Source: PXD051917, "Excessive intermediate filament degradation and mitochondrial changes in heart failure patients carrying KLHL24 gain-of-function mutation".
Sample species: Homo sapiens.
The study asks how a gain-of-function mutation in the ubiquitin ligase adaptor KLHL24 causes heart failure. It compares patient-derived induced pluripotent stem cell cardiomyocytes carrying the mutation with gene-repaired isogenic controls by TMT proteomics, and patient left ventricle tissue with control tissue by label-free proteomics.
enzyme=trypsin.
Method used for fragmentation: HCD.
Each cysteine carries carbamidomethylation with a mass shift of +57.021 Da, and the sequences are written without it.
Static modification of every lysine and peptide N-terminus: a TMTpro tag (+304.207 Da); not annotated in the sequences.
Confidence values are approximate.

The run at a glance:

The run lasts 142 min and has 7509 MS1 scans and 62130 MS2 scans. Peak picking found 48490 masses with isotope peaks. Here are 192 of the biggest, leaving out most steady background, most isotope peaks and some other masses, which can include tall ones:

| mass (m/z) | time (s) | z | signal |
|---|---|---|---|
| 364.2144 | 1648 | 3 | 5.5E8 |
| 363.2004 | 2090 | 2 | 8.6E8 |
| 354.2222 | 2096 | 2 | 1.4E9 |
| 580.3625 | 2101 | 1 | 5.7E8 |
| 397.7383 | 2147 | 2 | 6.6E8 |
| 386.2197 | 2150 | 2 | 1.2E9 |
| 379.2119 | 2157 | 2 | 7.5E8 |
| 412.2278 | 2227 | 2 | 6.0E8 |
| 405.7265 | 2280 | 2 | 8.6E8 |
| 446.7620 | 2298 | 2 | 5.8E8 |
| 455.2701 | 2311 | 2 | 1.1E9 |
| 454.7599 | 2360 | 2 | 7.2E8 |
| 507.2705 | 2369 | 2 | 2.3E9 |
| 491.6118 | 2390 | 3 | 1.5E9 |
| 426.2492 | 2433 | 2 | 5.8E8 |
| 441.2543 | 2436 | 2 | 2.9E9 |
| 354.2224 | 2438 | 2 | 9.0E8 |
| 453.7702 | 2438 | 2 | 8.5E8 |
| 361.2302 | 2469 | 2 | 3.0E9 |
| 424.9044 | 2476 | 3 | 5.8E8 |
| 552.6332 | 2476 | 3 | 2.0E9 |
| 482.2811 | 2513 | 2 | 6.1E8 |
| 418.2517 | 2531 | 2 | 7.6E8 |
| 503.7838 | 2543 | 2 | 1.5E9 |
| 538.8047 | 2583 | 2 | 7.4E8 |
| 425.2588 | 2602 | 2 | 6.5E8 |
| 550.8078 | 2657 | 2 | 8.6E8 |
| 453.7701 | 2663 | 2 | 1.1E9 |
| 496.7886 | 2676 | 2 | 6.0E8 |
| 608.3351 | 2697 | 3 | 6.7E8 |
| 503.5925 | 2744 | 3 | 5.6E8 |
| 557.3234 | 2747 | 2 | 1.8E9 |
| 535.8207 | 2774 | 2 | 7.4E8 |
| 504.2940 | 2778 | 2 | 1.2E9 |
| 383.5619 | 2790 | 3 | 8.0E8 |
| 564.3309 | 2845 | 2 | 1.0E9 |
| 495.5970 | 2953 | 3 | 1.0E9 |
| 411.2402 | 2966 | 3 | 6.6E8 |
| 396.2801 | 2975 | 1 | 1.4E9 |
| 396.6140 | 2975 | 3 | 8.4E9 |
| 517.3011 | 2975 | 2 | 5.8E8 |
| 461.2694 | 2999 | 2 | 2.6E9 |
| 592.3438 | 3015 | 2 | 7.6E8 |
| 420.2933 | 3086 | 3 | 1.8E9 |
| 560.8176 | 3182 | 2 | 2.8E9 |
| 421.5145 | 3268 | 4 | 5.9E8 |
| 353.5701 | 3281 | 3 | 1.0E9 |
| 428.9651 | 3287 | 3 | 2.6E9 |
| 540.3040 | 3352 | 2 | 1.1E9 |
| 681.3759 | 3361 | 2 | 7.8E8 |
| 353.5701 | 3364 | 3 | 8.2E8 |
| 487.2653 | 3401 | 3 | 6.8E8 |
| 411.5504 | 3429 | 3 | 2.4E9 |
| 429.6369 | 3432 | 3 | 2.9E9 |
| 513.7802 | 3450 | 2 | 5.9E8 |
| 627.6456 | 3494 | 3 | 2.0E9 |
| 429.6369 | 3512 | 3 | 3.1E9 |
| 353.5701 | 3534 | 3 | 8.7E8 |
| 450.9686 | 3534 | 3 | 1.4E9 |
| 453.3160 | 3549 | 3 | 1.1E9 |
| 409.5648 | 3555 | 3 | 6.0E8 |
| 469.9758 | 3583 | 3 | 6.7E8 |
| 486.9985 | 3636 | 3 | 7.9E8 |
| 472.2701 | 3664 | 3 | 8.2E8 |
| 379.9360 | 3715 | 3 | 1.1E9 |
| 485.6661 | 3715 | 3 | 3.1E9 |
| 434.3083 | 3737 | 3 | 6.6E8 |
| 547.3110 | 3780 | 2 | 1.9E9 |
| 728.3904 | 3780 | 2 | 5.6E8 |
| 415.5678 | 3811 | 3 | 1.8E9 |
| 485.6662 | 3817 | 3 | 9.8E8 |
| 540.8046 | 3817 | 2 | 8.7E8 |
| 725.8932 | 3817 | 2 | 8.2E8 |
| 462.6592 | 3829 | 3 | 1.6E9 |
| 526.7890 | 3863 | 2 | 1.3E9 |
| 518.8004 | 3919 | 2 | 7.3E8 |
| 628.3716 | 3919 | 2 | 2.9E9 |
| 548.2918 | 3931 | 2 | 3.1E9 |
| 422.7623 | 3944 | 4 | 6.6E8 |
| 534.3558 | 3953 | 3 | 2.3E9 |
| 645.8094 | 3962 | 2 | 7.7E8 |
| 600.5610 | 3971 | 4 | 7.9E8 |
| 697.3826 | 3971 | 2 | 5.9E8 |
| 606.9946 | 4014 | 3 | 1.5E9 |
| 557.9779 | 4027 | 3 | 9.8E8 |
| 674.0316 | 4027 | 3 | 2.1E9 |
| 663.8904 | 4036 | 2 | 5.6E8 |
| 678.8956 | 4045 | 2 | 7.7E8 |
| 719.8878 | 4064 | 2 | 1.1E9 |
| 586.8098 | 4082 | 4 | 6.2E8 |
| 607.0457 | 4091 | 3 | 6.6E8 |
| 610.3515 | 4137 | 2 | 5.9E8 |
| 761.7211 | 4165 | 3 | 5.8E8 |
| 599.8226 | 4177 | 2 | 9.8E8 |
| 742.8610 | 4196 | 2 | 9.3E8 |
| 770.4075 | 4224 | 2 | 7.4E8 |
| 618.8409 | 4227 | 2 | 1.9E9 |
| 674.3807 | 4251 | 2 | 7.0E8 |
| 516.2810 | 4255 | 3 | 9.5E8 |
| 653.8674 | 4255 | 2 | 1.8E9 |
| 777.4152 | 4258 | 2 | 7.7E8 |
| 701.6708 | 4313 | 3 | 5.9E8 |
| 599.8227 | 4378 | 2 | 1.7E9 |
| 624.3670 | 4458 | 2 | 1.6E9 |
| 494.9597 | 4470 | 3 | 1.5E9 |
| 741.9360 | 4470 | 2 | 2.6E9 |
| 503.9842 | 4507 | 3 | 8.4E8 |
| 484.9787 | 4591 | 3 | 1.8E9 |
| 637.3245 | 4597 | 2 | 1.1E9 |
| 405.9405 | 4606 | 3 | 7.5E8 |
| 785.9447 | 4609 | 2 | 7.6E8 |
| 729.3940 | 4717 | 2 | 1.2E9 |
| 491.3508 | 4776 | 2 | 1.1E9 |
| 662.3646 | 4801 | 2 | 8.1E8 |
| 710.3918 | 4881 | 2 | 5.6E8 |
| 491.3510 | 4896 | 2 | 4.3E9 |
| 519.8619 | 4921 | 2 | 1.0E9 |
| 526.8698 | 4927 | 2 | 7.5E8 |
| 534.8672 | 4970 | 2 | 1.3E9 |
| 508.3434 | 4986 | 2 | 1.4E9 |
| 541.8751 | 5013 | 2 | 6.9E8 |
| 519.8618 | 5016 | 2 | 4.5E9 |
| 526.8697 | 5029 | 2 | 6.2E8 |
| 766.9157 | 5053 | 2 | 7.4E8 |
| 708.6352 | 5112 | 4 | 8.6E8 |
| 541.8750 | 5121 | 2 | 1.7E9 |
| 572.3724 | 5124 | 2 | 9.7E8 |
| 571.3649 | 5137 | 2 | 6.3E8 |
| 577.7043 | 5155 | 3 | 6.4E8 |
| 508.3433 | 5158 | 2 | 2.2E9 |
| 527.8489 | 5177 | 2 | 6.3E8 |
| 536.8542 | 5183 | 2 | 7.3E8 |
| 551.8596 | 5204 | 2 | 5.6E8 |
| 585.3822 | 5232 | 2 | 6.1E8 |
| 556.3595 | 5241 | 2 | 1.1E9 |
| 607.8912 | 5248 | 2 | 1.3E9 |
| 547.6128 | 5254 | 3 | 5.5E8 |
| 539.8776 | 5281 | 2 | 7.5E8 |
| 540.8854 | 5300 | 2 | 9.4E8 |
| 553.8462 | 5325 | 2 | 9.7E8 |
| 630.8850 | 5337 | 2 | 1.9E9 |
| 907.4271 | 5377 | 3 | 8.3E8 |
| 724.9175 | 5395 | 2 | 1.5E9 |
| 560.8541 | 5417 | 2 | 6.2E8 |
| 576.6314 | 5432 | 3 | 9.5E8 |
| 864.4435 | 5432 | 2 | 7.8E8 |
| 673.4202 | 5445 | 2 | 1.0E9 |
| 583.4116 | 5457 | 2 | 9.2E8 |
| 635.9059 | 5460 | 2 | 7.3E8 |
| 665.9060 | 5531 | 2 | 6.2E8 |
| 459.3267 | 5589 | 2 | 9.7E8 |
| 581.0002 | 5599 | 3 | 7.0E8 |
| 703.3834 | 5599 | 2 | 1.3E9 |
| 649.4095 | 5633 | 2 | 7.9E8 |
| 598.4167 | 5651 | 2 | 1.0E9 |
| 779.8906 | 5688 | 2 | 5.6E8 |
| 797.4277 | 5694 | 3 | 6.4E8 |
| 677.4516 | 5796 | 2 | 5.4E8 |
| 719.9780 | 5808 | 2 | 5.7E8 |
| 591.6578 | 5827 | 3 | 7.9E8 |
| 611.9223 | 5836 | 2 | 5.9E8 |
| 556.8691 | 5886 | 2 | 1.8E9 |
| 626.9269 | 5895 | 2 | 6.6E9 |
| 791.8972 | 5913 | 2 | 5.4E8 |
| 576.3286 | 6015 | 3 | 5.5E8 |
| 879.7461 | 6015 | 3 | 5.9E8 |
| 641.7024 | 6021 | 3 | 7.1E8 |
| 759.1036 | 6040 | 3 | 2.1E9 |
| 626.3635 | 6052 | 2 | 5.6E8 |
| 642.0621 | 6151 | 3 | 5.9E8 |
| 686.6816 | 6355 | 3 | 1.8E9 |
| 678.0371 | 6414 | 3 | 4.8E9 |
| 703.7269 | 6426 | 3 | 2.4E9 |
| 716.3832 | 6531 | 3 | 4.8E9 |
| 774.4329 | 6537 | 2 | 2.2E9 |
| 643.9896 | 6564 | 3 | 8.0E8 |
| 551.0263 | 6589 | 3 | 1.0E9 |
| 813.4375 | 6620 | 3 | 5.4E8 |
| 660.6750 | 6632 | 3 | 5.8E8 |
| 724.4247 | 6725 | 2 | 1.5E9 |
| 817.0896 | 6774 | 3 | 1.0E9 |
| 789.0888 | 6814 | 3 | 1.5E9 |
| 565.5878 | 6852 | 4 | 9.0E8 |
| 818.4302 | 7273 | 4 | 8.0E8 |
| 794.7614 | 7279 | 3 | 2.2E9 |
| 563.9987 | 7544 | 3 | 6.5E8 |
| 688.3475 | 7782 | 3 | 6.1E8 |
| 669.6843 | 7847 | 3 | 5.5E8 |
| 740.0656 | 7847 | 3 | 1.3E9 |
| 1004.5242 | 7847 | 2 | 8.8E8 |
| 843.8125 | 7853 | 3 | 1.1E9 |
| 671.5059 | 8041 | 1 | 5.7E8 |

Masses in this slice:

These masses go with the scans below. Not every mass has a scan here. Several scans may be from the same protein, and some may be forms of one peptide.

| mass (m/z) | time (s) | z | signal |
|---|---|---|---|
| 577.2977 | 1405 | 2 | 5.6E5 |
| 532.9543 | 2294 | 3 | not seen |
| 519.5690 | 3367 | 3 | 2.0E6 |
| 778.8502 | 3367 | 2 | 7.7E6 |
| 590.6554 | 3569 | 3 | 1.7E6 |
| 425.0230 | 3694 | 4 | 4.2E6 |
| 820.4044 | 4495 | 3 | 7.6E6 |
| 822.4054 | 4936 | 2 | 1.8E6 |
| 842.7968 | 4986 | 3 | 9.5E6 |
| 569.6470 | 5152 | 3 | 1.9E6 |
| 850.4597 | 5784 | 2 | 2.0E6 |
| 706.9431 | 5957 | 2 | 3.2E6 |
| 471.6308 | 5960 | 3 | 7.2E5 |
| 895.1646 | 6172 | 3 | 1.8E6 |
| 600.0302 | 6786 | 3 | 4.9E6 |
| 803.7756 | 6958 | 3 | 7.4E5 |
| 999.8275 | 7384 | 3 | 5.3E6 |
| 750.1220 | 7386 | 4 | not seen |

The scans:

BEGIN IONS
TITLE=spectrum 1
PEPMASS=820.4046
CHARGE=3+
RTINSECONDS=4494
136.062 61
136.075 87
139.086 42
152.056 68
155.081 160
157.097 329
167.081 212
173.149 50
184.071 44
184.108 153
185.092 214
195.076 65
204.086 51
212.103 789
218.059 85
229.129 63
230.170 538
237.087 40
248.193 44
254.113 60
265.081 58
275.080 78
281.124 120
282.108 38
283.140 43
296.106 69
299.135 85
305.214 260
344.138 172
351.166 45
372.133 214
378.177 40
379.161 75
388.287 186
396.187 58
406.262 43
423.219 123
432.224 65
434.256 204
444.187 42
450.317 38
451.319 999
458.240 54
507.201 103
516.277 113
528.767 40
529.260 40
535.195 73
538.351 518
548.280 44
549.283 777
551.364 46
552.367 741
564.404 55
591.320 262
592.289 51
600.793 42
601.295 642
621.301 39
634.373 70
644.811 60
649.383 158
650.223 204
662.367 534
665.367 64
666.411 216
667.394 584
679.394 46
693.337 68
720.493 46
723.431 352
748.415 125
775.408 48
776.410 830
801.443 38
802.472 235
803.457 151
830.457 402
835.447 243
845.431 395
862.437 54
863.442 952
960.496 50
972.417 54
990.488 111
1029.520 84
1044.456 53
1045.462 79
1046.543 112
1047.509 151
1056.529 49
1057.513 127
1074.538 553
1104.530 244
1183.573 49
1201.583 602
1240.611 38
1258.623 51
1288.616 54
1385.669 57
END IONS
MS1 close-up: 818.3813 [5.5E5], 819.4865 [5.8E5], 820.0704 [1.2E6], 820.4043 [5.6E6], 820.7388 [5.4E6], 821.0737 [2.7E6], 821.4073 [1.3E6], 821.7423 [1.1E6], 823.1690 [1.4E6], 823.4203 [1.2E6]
Possible identities:
1. EDLNSPNPSPGGCYDTK (confidence 99%)
From: Phospholipase B-like 1 (PLBD1, Q6P4A8)
Assignments:
- imm Y, 136.075
- PG internal, 155.081
- SP-CO internal, 157.097
- SP-H2O internal, 167.081
- PN-CO internal, 184.108
- SP internal, 185.092
- PN internal, 212.103
- GC internal, 218.059
- GGC internal, 275.080
- NSP-H2O internal, 281.124
- NSP internal, 299.135
- cleaved tag, 305.214
- PGGC internal, 372.133
- SPNP internal, 396.187
- a1+, 406.262
- b1+, 434.256
- y1+, 451.319
- PGGCY internal, 535.195
- b2+, 549.283
- y2+, 552.367
- y8-H2O++, 592.289
- y8++, 601.295
- a3+, 634.373
- y9++, 644.811
- y3-H2O+, 649.383
- PGGCYD internal, 650.223
- b3+, 662.367
- y3+, 667.394
- y10++, 693.337
- a4+, 748.415
- b4+, 776.410
- y4+, 830.457
- a5+, 835.447
- b5-H2O+, 845.431
- b5+, 863.442
- b6+, 960.496
- y5+, 990.488
- a7+, 1046.543
- y6+, 1047.509
- b7-H2O+, 1056.529
- b7-NH3+, 1057.513
- b7+, 1074.538
- y7+, 1104.530
- y8-H2O+, 1183.573
- y8+, 1201.583
- b9-H2O+, 1240.611
- b9+, 1258.623
- y9+, 1288.616
- y10+, 1385.669

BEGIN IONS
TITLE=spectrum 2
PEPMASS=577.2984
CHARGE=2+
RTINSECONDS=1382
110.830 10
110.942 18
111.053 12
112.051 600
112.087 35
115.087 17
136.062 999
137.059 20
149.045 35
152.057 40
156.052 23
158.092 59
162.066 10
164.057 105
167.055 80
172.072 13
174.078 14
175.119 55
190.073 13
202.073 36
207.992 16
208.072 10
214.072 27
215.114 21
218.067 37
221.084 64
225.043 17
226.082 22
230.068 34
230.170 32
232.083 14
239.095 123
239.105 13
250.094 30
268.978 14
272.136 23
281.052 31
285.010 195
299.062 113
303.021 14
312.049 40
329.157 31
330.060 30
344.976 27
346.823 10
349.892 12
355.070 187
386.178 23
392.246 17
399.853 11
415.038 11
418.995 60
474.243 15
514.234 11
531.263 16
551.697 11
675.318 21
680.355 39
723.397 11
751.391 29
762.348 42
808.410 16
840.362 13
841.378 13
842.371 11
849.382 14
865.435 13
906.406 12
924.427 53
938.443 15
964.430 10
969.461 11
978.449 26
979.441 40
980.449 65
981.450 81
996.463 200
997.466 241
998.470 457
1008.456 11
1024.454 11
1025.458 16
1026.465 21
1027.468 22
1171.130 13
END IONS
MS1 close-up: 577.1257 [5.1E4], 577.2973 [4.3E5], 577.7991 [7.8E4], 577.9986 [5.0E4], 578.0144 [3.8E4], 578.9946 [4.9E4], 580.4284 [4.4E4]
Possible identities:
1. SSGSGAGGGGR (confidence 90%)
From: Putative RNA-binding protein 15B (RBM15B, Q8NDT2)
Assignments:
- imm R-NH3, 112.087
- y1-NH3+, 158.092
- y1+, 175.119
- y2-NH3+, 215.114
- y3-NH3+, 272.136
- y4-NH3+, 329.157
- y5-NH3+, 386.178
- b1+, 392.246
- y6+, 474.243
- y7-NH3+, 514.234
- y7+, 531.263
- y9+, 675.318
- b5+, 680.355
- a6+, 723.397
- b6+, 751.391
- y10+, 762.348
- b7+, 808.410
- b8+, 865.435

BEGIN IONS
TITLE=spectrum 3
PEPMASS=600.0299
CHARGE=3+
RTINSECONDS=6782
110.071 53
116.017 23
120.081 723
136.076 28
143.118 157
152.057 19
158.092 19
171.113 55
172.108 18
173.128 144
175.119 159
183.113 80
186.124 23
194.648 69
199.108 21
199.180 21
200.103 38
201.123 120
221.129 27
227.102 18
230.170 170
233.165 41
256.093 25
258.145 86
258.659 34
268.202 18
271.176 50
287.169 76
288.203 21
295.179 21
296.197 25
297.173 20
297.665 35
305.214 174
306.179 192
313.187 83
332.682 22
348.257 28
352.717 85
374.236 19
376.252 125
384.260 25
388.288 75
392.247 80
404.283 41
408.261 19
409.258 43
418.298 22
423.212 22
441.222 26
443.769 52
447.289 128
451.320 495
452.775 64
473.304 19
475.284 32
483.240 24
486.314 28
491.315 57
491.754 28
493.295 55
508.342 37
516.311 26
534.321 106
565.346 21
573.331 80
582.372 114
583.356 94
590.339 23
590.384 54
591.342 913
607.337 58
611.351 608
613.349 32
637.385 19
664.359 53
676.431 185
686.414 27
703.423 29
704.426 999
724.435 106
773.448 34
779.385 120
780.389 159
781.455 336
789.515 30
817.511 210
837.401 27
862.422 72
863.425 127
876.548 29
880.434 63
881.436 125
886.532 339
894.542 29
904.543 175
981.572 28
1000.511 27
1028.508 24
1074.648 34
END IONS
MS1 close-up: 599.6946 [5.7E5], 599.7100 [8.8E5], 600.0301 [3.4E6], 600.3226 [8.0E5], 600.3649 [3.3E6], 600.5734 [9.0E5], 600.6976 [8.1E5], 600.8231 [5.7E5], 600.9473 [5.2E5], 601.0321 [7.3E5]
Possible identities:
1. AASGLLSIGLCK (confidence 99%)
From: Isoform 2 of Medium-chain acyl-CoA ligase ACSF2, mitochondrial (ACSF2, Q96CM8-2) (or a close relative)
Assignments:
- GL-CO internal, 143.118
- GL internal, 171.113
- LS-CO internal, 173.128
- LS-H2O internal, 183.113
- LS internal, 201.123
- SGL internal, 258.145
- y2-NH3++, 297.665
- cleaved tag, 305.214
- y2++, 306.179
- a1+, 348.257
- b1+, 376.252
- b2+, 447.289
- y1+, 451.320
- b3-H2O+, 516.311
- b3+, 534.321
- b4-H2O+, 573.331
- b4+, 591.342
- y2+, 611.351
- a5+, 676.431
- b5-H2O+, 686.414
- b5+, 704.426
- y3+, 724.435
- y4+, 781.455
- a6+, 789.515
- b6+, 817.511
- a7+, 876.548
- b7-H2O+, 886.532
- y5+, 894.542
- b7+, 904.543
- y6+, 981.572
- b9+, 1074.648

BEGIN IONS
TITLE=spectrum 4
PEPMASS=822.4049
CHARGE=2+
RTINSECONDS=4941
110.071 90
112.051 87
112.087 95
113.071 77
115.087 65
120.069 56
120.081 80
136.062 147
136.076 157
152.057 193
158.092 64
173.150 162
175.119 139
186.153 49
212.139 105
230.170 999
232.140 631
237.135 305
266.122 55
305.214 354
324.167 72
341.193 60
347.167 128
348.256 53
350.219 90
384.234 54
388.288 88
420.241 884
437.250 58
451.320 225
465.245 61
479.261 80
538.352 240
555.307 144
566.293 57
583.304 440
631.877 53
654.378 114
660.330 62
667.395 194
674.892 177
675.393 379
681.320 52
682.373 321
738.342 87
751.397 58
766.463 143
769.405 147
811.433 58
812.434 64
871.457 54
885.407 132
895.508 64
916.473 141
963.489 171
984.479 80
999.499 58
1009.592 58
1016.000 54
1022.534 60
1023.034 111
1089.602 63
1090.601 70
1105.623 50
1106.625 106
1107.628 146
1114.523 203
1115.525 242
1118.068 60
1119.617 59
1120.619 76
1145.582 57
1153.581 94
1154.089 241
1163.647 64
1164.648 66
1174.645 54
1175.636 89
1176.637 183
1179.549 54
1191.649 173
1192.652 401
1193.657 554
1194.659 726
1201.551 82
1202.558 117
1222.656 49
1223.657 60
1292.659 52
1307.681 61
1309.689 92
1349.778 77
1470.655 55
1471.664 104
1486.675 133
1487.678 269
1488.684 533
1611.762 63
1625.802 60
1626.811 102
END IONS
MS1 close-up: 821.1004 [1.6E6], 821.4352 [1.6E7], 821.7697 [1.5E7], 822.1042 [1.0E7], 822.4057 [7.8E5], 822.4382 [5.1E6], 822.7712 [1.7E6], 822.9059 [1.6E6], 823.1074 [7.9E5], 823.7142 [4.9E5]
Possible identities:
1. CSEGFVLAEDGR (confidence 90%)
From: Matrilin-2 (MATN2, O00339)
Assignments:
- imm R-NH3, 112.087
- imm F, 120.081
- y1-NH3+, 158.092
- y1+, 175.119
- y2+, 232.140
- cleaved tag, 305.214
- y3+, 347.167
- a1+, 437.250
- b1+, 465.245
- y6+, 660.330
- b3+, 681.320
- b4+, 738.342
- b5+, 885.407
- y9+, 963.489
- b6+, 984.479
Probably mixed in: DYVSTEDSPRLEVESK/3 at m/z 821.44, with y1+ 451.320, y2+ 538.352, b2+ 583.304, y3+ 667.395, b3+ 682.373, y4+ 766.463, b4+ 769.405, y5+ 895.508, b6+ 999.499, b7+ 1114.523, b8+ 1201.551

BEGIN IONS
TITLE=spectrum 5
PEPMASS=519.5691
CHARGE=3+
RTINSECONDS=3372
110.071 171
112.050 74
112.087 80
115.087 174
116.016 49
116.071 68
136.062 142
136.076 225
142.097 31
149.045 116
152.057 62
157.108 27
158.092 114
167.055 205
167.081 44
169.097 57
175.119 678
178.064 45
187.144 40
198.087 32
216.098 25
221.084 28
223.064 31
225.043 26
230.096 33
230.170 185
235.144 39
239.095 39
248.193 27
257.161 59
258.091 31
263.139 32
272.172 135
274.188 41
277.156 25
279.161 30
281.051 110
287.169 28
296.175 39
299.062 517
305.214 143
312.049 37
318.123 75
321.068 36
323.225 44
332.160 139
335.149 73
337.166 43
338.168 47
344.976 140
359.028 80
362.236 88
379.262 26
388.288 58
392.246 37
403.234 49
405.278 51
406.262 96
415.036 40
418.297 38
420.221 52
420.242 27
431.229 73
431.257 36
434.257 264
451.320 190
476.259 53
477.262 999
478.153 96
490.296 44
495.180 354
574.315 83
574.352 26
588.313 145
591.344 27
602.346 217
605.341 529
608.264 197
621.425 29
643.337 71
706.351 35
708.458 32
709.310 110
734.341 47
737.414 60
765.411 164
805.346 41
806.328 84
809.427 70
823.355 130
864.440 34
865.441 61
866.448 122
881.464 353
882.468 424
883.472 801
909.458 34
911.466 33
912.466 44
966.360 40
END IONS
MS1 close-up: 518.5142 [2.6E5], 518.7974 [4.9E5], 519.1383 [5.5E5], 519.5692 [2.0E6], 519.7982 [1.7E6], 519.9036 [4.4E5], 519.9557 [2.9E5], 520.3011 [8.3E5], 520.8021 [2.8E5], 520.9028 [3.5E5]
Possible identities:
1. GDPCNTICCR (confidence 99%)
From: Phospholipase B-like 1 (PLBD1, Q6P4A8)
Assignments:
- imm R-NH3, 112.087
- y1-H2O+, 157.108
- y1-NH3+, 158.092
- y1+, 175.119
- cleaved tag, 305.214
- y2-NH3+, 318.123
- y2+, 335.149
- b1+, 362.236
- b2+, 477.262
- y3-NH3+, 478.153
- y3+, 495.180
- b3+, 574.315
- y4+, 608.264
- a4+, 706.351
- y5+, 709.310
- b4+, 734.341
- y6-H2O+, 805.346
- y6-NH3+, 806.328
- y6+, 823.355
- y7-NH3+, 966.360

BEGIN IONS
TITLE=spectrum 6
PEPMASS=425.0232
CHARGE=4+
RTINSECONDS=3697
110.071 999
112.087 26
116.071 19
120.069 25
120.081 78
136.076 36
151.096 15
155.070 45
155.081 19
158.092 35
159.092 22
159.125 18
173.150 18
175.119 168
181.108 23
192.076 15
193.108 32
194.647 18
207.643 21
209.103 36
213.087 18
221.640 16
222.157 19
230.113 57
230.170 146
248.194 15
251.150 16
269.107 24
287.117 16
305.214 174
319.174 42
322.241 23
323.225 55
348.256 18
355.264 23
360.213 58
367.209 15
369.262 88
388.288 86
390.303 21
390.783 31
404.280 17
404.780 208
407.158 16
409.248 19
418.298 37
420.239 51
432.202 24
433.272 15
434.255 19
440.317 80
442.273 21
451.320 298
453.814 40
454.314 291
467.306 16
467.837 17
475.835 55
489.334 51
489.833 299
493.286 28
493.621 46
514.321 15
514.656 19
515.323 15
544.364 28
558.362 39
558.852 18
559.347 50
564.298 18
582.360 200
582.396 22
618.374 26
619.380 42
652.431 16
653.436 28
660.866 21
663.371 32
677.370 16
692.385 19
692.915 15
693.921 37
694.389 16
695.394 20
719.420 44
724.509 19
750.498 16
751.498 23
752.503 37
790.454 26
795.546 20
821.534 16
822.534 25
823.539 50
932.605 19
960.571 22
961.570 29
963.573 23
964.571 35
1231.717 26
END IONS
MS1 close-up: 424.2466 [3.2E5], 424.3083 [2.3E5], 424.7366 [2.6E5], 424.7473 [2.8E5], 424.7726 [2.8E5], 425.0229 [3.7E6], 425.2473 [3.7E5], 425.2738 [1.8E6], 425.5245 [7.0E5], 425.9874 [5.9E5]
Possible identities:
1. KAVAHMK (confidence 99%)
From: Matrilin-2 (MATN2, O00339)
Assignments:
- imm H, 110.071
- AH-CO internal, 181.108
- AH internal, 209.103
- HM internal, 269.107
- cleaved tag, 305.214
- y3++, 360.213
- b1++, 369.262
- b2++, 404.780
- y1+, 451.320
- b3++, 454.314
- b4++, 489.833
- b5++, 558.362
- y2+, 582.360
- y3+, 719.420
- y4+, 790.454

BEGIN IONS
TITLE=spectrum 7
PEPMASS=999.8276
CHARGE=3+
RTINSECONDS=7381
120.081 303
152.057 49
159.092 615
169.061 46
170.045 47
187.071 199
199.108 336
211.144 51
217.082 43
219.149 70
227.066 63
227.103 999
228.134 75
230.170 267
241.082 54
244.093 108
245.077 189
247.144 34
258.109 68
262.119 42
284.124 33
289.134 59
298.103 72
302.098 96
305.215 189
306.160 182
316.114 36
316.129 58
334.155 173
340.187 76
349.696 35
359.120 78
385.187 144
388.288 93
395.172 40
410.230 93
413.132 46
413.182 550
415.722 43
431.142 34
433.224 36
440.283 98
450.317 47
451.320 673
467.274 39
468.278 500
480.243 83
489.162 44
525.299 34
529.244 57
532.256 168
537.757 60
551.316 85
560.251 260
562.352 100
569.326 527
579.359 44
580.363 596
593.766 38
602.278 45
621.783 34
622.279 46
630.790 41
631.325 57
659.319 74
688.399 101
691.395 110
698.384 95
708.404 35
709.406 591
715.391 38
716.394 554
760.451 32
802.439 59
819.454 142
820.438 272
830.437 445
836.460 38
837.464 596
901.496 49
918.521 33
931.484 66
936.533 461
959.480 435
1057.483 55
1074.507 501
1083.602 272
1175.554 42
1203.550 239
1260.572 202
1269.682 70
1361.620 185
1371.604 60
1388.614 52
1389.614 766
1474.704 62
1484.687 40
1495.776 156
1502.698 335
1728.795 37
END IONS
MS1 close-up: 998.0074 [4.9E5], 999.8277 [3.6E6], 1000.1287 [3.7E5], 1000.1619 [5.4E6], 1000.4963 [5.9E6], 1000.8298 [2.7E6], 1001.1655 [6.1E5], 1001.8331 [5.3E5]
Possible identities:
1. YTFNEDEGELPEWFVQEEK (confidence 99%)
From: pre-rRNA 2'-O-ribose RNA methyltransferase FTSJ3 (FTSJ3, Q8IY81)
Assignments:
- imm F, 120.081
- imm W, 159.092
- EG-H2O internal, 169.061
- EG internal, 187.071
- PE-CO internal, 199.108
- LP internal, 211.144
- ED-CO internal, 217.082
- FV-CO internal, 219.149
- ED-H2O internal, 227.066
- PE internal, 227.103
- VQ internal, 228.134
- NE internal, 244.093
- ED internal, 245.077
- FV internal, 247.144
- QE internal, 258.109
- FN internal, 262.119
- EGE-H2O internal, 298.103
- DEG internal, 302.098
- cleaved tag, 305.215
- WF-CO internal, 306.160
- EGE internal, 316.114
- EW internal, 316.129
- WF internal, 334.155
- ELP internal, 340.187
- NED internal, 359.120
- PEW-H2O internal, 395.172
- y4-H2O++, 410.230
- PEW internal, 413.182
- EDEG internal, 431.142
- WFV internal, 433.224
- a1+, 440.283
- y1+, 451.320
- b1+, 468.278
- b2-H2O+, 551.316
- PEWF internal, 560.251
- y2-H2O+, 562.352
- b2+, 569.326
- y2+, 580.363
- PEWFV internal, 659.319
- a3+, 688.399
- y3-H2O+, 691.395
- b3-H2O+, 698.384
- y3+, 709.406
- b3+, 716.394
- a4+, 802.439
- y4-H2O+, 819.454
- y4-NH3+, 820.438
- b4+, 830.437
- y4+, 837.464
- y5-H2O+, 918.521
- a5+, 931.484
- y5+, 936.533
- b5+, 959.480
- b6-NH3+, 1057.483
- b6+, 1074.507
- y6+, 1083.602
- a7+, 1175.554
- b7+, 1203.550
- b8+, 1260.572
- y7+, 1269.682
- a9+, 1361.620
- b9-H2O+, 1371.604
- b9+, 1389.614
- a10+, 1474.704
- b10-H2O+, 1484.687
- y9+, 1495.776
- b10+, 1502.698
- b12+, 1728.795

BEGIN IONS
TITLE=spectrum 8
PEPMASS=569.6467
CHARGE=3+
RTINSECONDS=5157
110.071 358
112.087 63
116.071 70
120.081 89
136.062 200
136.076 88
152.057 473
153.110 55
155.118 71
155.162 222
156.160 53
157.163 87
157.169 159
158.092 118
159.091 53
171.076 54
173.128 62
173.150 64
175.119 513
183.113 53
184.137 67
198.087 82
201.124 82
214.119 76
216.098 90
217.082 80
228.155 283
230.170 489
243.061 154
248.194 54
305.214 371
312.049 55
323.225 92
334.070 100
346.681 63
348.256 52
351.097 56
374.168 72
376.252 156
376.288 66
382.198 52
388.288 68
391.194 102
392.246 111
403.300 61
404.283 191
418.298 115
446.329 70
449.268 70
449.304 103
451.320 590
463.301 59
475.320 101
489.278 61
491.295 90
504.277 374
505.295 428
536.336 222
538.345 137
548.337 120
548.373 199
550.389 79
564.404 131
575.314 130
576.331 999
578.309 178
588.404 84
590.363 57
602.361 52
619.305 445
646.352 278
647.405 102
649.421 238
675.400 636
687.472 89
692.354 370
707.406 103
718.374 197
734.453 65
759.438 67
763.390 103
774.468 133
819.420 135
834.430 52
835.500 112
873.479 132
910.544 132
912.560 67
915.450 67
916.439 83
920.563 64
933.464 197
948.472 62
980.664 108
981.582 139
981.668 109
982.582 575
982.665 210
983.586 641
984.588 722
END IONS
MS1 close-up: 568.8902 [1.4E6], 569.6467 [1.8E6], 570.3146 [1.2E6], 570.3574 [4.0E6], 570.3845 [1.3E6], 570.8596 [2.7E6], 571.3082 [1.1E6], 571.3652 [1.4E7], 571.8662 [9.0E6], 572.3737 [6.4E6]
Possible identities:
1. AEAVVNTVDISER (confidence 99%)
From: pre-rRNA 2'-O-ribose RNA methyltransferase FTSJ3 (FTSJ3, Q8IY81)
Assignments:
- imm R-NH3, 112.087
- y1-NH3+, 158.092
- y1+, 175.119
- cleaved tag, 305.214
- a1+, 348.256
- y3-NH3+, 374.168
- b1+, 376.252
- y3+, 391.194
- y4+, 504.277
- b2+, 505.295
- a3+, 548.337
- b3+, 576.331
- y5+, 619.305
- a4+, 647.405
- b4+, 675.400
- y6+, 718.374
- b5+, 774.468
- y7+, 819.420
- y8-H2O+, 915.450
- y8-NH3+, 916.439
- y8+, 933.464

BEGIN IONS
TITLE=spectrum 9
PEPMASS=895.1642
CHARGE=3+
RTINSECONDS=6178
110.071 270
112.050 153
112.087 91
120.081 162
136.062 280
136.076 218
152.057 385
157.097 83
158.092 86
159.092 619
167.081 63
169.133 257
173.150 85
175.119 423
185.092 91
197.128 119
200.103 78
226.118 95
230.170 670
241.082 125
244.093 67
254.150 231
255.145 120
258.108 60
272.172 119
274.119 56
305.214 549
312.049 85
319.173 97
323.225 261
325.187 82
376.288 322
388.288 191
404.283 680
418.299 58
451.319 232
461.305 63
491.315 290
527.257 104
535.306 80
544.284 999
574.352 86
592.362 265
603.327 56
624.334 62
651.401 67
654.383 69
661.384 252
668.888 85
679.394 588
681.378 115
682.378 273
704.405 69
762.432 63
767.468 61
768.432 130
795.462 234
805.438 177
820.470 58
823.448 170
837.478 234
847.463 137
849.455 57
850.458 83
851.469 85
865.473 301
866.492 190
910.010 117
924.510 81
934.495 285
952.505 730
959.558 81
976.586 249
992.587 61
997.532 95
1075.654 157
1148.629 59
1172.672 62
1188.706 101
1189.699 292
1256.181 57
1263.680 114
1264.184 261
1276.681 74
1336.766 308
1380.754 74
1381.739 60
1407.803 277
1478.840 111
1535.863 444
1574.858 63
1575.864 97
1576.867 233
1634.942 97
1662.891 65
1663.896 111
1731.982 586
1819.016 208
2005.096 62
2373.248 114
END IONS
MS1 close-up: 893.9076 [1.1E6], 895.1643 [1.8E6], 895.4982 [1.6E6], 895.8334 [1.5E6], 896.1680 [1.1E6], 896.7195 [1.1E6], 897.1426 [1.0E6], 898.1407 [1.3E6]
Possible identities:
1. VSTSWSPVGAAFNVKPQGSR (confidence 99%)
From: Mitochondrial intermediate peptidase (MIPEP, Q99797)
Assignments:
- imm R-NH3, 112.087
- imm F, 120.081
- VG internal, 157.097
- y1-NH3+, 158.092
- imm W, 159.092
- SP-H2O internal, 167.081
- PV-CO internal, 169.133
- y1+, 175.119
- SP internal, 185.092
- PV internal, 197.128
- GAA internal, 200.103
- PQ internal, 226.118
- PVG internal, 254.150
- SW internal, 274.119
- cleaved tag, 305.214
- y3+, 319.173
- PVGA internal, 325.187
- a1+, 376.288
- b1+, 404.283
- b2+, 491.315
- y5-NH3+, 527.257
- y5+, 544.284
- b3-H2O+, 574.352
- b3+, 592.362
- a4+, 651.401
- b4-H2O+, 661.384
- y9++, 668.888
- b4+, 679.394
- y10++, 704.405
- y12++, 768.432
- a5+, 837.478
- b5-H2O+, 847.463
- b5+, 865.473
- y14++, 866.492
- y15++, 910.010
- a6+, 924.510
- b6-H2O+, 934.495
- b6+, 952.505
- y6-NH3+, 959.558
- y6+, 976.586
- y7+, 1075.654
- b8+, 1148.629
- y8-NH3+, 1172.672
- y8+, 1189.699
- b10+, 1276.681
- y9+, 1336.766
- y10+, 1407.803
- y11+, 1478.840
- y12+, 1535.863
- y13+, 1634.942
- y14+, 1731.982
- y15+, 1819.016
- y16+, 2005.096

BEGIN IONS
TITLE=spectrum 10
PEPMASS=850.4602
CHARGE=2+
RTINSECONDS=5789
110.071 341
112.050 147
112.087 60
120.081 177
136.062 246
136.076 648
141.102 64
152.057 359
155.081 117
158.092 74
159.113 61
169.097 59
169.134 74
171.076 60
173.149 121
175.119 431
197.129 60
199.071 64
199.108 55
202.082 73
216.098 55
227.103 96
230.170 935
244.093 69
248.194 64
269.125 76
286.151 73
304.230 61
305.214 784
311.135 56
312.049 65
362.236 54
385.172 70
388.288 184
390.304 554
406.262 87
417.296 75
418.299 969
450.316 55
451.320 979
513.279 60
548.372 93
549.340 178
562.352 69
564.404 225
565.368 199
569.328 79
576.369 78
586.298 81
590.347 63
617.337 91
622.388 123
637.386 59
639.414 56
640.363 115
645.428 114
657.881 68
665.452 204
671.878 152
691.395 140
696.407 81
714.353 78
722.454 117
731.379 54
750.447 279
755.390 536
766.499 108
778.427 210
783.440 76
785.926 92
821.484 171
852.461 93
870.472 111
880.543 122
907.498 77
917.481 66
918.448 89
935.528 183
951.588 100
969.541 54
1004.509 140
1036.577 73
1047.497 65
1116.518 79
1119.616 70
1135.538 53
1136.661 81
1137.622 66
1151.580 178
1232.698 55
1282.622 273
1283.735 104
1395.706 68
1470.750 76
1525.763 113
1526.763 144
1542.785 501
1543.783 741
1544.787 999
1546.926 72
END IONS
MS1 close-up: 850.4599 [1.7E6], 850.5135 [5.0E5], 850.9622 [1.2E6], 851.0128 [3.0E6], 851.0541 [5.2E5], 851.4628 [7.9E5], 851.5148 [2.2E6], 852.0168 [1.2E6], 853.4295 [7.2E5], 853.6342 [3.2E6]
Possible identities:
1. LMFSSVNSNLQR (confidence 99%)
From: E3 ubiquitin-protein ligase MARCHF5 (MARCHF5, Q9NX47)
Assignments:
- imm R-NH3, 112.087
- imm F, 120.081
- y1-NH3+, 158.092
- y1+, 175.119
- y2-NH3+, 286.151
- cleaved tag, 305.214
- a1+, 390.304
- b1+, 418.299
- y4-NH3+, 513.279
- b2+, 549.340
- y5+, 617.337
- b3+, 696.407
- y6-NH3+, 714.353
- y6+, 731.379
- b4+, 783.440
- b5-H2O+, 852.461
- b5+, 870.472
- y8+, 917.481
- b6+, 969.541
- y9+, 1004.509
- y10+, 1151.580
- y11+, 1282.622
Probably mixed in: IFGQANTTLK/2 at m/z 851.01, with y1+ 451.320, y2+ 564.404, b2+ 565.368, b3+ 622.388, y3+ 665.452, b4+ 750.447, y4+ 766.499, b5+ 821.484, y5+ 880.543, b6+ 935.528, b7+ 1036.577, y8+ 1136.661, b8+ 1137.622, y9+ 1283.735

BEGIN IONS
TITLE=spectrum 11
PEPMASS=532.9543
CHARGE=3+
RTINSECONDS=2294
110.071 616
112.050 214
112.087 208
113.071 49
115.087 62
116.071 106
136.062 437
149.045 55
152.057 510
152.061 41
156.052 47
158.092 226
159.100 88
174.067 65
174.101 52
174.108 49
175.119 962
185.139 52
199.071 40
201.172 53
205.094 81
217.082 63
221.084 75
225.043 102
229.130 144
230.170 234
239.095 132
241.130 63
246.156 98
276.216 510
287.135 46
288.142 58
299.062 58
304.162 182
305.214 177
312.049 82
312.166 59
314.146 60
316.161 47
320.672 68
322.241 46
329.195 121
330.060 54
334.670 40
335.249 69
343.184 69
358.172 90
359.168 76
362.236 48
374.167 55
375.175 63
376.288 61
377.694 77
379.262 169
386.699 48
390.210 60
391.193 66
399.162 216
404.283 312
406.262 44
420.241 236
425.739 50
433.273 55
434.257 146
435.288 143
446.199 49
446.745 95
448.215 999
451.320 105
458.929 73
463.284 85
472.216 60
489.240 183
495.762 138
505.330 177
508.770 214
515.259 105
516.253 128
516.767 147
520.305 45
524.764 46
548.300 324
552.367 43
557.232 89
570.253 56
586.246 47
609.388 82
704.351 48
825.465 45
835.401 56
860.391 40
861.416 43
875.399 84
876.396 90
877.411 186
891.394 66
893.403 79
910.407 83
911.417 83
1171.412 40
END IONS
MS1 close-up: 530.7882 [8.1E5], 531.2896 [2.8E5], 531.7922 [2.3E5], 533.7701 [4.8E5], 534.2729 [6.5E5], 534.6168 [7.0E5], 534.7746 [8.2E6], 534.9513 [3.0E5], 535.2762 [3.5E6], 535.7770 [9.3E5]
Possible identities:
1. ENHSSEGTK (confidence 90%)
From: Putative RNA-binding protein 15B (RBM15B, Q8NDT2)
Assignments:
- imm H, 110.071
- cleaved tag, 305.214
- b3-NH3++, 334.670
- b3++, 343.184
- b4-H2O++, 377.694
- b4++, 386.699
- a1+, 406.262
- b1+, 434.257
- y1+, 451.320
- y7-NH3++, 516.767
- a2+, 520.305
- b2+, 548.300
- y2+, 552.367
- y3+, 609.388
- y5+, 825.465

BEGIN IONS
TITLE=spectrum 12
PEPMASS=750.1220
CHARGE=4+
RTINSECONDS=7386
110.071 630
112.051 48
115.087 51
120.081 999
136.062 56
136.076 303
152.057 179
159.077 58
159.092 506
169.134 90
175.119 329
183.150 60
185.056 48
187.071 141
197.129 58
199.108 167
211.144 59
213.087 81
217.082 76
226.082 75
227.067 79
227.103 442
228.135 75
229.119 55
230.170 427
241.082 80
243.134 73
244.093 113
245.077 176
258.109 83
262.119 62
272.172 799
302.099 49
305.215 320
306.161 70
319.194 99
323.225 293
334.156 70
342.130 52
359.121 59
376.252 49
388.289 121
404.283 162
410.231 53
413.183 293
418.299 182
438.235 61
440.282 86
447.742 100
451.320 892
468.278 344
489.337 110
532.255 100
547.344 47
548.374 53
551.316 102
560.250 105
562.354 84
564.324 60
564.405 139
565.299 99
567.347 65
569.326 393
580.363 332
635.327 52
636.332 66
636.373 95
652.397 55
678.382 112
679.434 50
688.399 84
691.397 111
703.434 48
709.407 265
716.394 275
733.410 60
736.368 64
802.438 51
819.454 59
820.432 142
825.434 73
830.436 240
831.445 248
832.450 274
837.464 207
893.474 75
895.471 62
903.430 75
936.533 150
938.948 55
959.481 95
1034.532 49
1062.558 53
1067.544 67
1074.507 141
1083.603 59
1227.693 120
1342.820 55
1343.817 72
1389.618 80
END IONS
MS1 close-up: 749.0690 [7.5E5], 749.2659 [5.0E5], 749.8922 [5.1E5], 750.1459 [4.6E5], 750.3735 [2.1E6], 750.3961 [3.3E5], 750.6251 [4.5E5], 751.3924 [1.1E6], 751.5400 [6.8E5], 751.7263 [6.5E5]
The same neutral mass as scan 7, in a different charge state and at about the same time. Shared peaks include scan 7's b6+, b9+, y1+, y2+, y3+, y4+, y5+ and y6+.
Possible identities:
1. YTFNEDEGELPEWFVQEEK (confidence 99%)
From: pre-rRNA 2'-O-ribose RNA methyltransferase FTSJ3 (FTSJ3, Q8IY81)
Assignments:
- imm F, 120.081
- imm Y, 136.076
- imm W, 159.092
- DEG internal, 302.099
- cleaved tag, 305.215
- NED internal, 359.121
- y4-H2O++, 410.231
- PEW internal, 413.183
- a1+, 440.282
- y1+, 451.320
- b1+, 468.278
- b2-H2O+, 551.316
- PEWF internal, 560.250
- y2-H2O+, 562.354
- b2+, 569.326
- y2+, 580.363
- a3+, 688.399
- y3-H2O+, 691.397
- y3+, 709.407
- b3+, 716.394
- a4+, 802.438
- y4-H2O+, 819.454
- y4-NH3+, 820.432
- b4+, 830.436
- y4+, 837.464
- y5+, 936.533
- b5+, 959.481
- b6+, 1074.507
- y6+, 1083.603
- b9+, 1389.618
Probably mixed in: LAM(+15.99)QEFM(+15.99)ILPVGAANFR/3 at m/z 748.73, with y1+ 175.119, b2+ 489.337, y6+ 635.327, b3+ 636.373, y8+ 831.445, b5+ 893.474

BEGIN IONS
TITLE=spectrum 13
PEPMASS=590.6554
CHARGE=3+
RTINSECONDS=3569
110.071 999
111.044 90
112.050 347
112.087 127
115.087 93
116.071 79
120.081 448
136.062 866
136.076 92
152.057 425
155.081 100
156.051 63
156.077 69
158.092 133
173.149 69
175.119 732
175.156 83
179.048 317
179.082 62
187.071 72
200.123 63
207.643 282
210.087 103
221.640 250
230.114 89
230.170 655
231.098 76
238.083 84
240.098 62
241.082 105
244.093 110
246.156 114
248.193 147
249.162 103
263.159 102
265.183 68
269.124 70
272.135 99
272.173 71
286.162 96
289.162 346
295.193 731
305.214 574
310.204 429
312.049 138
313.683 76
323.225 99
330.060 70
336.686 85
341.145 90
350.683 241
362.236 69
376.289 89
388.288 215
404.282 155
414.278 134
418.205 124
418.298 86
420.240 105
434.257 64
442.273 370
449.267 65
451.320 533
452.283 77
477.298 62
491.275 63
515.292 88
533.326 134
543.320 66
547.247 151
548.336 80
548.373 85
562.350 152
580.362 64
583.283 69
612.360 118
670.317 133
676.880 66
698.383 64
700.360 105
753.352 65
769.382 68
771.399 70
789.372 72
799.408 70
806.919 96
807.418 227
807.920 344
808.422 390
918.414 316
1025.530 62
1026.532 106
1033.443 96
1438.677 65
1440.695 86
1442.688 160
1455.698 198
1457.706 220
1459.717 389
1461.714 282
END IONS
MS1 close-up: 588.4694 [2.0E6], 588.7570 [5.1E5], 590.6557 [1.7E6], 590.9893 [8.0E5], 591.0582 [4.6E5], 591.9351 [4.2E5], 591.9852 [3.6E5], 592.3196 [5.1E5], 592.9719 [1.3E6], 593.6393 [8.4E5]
Possible identities:
1. KDELEEENR (confidence 90%)
From: Sorting nexin-29 (SNX29, Q8TEQ0)
Assignments:
- imm R-NH3, 112.087
- y1-NH3+, 158.092
- y1+, 175.119
- y2-NH3+, 272.135
- y2+, 289.162
- cleaved tag, 305.214
- y3+, 418.205
- y4+, 547.247
- b5++, 612.360
- b6++, 676.880
- y6+, 789.372
- y7+, 918.414
- y8+, 1033.443

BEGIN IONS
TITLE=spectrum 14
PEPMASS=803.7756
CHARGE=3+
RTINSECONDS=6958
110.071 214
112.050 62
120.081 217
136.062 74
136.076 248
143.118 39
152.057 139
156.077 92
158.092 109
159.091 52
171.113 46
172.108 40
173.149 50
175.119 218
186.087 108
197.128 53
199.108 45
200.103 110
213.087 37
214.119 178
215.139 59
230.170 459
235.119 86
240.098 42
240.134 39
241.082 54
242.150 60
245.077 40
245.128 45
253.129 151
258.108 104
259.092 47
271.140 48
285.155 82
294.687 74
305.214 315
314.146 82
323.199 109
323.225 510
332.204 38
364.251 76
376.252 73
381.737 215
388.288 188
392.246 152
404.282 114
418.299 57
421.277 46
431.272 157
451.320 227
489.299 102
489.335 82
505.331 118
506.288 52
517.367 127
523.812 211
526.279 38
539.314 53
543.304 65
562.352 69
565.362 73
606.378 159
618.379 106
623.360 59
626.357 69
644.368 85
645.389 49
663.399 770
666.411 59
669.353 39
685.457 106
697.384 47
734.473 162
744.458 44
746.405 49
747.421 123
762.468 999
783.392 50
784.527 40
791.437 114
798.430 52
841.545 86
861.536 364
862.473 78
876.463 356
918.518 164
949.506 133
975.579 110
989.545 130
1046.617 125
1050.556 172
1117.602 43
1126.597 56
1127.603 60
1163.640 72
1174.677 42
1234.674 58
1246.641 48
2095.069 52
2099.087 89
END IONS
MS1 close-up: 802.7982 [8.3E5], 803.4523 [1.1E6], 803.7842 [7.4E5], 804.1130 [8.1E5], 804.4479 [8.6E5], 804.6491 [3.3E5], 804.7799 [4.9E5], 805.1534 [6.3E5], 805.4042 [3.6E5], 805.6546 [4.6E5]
Possible identities:
1. AIEEELQEIASEPTNK (confidence 90%)
From: Matrilin-2 (MATN2, O00339)
Assignments:
- cleaved tag, 305.214
- b1+, 376.252
- y1+, 451.320
- b2+, 489.335
- y2+, 565.362
- b3+, 618.379
- y3+, 666.411
- b4+, 747.421
- b5+, 876.463
- b6+, 989.545
- b7+, 1117.602
- b8+, 1246.641

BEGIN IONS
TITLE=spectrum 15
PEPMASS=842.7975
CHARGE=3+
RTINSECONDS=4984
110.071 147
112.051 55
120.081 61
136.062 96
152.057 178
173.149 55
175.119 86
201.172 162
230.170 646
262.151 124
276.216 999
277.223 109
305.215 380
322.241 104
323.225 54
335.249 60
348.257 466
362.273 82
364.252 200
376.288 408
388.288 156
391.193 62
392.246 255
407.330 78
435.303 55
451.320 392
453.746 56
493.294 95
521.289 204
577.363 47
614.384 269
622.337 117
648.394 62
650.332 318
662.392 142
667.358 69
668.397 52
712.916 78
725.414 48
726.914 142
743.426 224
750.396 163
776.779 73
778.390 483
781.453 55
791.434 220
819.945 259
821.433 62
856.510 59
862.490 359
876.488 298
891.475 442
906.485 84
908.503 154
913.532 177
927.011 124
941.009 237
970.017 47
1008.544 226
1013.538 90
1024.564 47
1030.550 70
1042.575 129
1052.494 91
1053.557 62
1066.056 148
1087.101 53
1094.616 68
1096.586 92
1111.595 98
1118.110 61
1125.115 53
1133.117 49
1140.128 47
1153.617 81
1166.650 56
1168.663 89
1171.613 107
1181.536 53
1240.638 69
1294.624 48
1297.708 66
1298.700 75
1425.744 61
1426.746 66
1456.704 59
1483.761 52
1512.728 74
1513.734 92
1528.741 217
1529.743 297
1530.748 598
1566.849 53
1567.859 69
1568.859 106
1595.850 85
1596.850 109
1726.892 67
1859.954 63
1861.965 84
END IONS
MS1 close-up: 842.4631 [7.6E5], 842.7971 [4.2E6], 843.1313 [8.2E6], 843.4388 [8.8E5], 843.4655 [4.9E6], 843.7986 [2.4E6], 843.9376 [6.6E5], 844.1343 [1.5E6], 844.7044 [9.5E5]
Possible identities: not identified

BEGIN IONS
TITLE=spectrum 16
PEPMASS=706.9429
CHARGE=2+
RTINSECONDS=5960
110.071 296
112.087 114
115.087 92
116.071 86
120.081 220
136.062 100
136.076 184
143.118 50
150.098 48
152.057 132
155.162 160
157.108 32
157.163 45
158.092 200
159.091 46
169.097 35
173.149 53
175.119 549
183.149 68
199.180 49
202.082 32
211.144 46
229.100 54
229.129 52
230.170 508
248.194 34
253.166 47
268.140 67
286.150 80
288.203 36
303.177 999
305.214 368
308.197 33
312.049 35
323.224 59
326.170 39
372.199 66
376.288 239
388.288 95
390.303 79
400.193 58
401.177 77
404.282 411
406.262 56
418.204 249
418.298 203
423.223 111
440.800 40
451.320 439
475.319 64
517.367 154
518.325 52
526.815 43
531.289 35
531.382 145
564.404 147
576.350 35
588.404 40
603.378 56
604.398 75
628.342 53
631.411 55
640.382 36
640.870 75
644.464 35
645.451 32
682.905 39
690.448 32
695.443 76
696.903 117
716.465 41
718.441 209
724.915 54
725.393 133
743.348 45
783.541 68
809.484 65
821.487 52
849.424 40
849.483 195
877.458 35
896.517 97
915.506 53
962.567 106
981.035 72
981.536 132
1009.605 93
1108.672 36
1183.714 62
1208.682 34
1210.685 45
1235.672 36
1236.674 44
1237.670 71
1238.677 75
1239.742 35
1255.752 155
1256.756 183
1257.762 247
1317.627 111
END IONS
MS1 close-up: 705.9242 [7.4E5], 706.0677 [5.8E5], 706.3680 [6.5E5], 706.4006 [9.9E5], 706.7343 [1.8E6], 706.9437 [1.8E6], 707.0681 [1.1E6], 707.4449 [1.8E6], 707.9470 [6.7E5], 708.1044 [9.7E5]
Possible identities:
1. VLSNMIK (confidence 99%)
From: Ribosome biogenesis protein NSA2 homolog (NSA2, O95478)
Assignments:
- cleaved tag, 305.214
- a1+, 376.288
- b1+, 404.282
- y1+, 451.320
- b2+, 517.367
- y2+, 564.404
- b3+, 604.398
- a4+, 690.448
- y3+, 695.443
- b4+, 718.441
- y4+, 809.484
- a5+, 821.487
- b5+, 849.483
- y5+, 896.517
- b6+, 962.567
- y6+, 1009.605

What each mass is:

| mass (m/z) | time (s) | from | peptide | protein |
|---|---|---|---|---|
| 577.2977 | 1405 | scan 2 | SSGSGAGGGGR | RBM15B |
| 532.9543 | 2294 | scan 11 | ENHSSEGTK | RBM15B |
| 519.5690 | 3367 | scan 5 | GDPCNTICCR | PLBD1 |
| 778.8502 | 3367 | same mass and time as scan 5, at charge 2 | GDPCNTICCR | PLBD1 |
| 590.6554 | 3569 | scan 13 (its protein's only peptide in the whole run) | KDELEEENR | SNX29 (rests on one peptide) |
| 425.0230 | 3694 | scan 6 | KAVAHMK | MATN2 |
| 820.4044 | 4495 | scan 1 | EDLNSPNPSPGGCYDTK | PLBD1 |
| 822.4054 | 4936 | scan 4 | CSEGFVLAEDGR | MATN2 |
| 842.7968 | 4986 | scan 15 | unknown | - |
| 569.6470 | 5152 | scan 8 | AEAVVNTVDISER | FTSJ3 |
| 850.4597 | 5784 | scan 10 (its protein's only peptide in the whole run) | LMFSSVNSNLQR | MARCHF5 (rests on one peptide) |
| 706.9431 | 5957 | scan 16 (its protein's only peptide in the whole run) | VLSNMIK | NSA2 (rests on one peptide) |
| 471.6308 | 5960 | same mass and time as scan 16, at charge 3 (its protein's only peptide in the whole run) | VLSNMIK | NSA2 (rests on one peptide) |
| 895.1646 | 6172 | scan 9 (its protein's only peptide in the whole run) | VSTSWSPVGAAFNVKPQGSR | MIPEP (rests on one peptide) |
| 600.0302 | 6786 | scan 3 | AASGLLSIGLCK | ACSF2 (or a close relative) |
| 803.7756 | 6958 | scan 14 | AIEEELQEIASEPTNK | MATN2 |
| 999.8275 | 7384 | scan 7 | YTFNEDEGELPEWFVQEEK | FTSJ3 |
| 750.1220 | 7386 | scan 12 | YTFNEDEGELPEWFVQEEK | FTSJ3 |

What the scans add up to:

- Scans 1 and 5: 2 peptides of Phospholipase B-like 1 (PLBD1, Q6P4A8). These scans cover residues 467-493 of its 553 residues.
- Scans 2 and 11: 2 peptides of Putative RNA-binding protein 15B (RBM15B, Q8NDT2). These scans cover residues 85-95 and 638-646 of its 890 residues.
- Scans 4, 6 and 14: 3 peptides of Matrilin-2 (MATN2, O00339). These scans cover residues 633-644, 720-726 and 797-812 of its 956 residues.
- Scans 7, 8 and 12: 2 peptides of pre-rRNA 2'-O-ribose RNA methyltransferase FTSJ3 (FTSJ3, Q8IY81). These scans cover residues 692-710 and 764-776 of its 847 residues.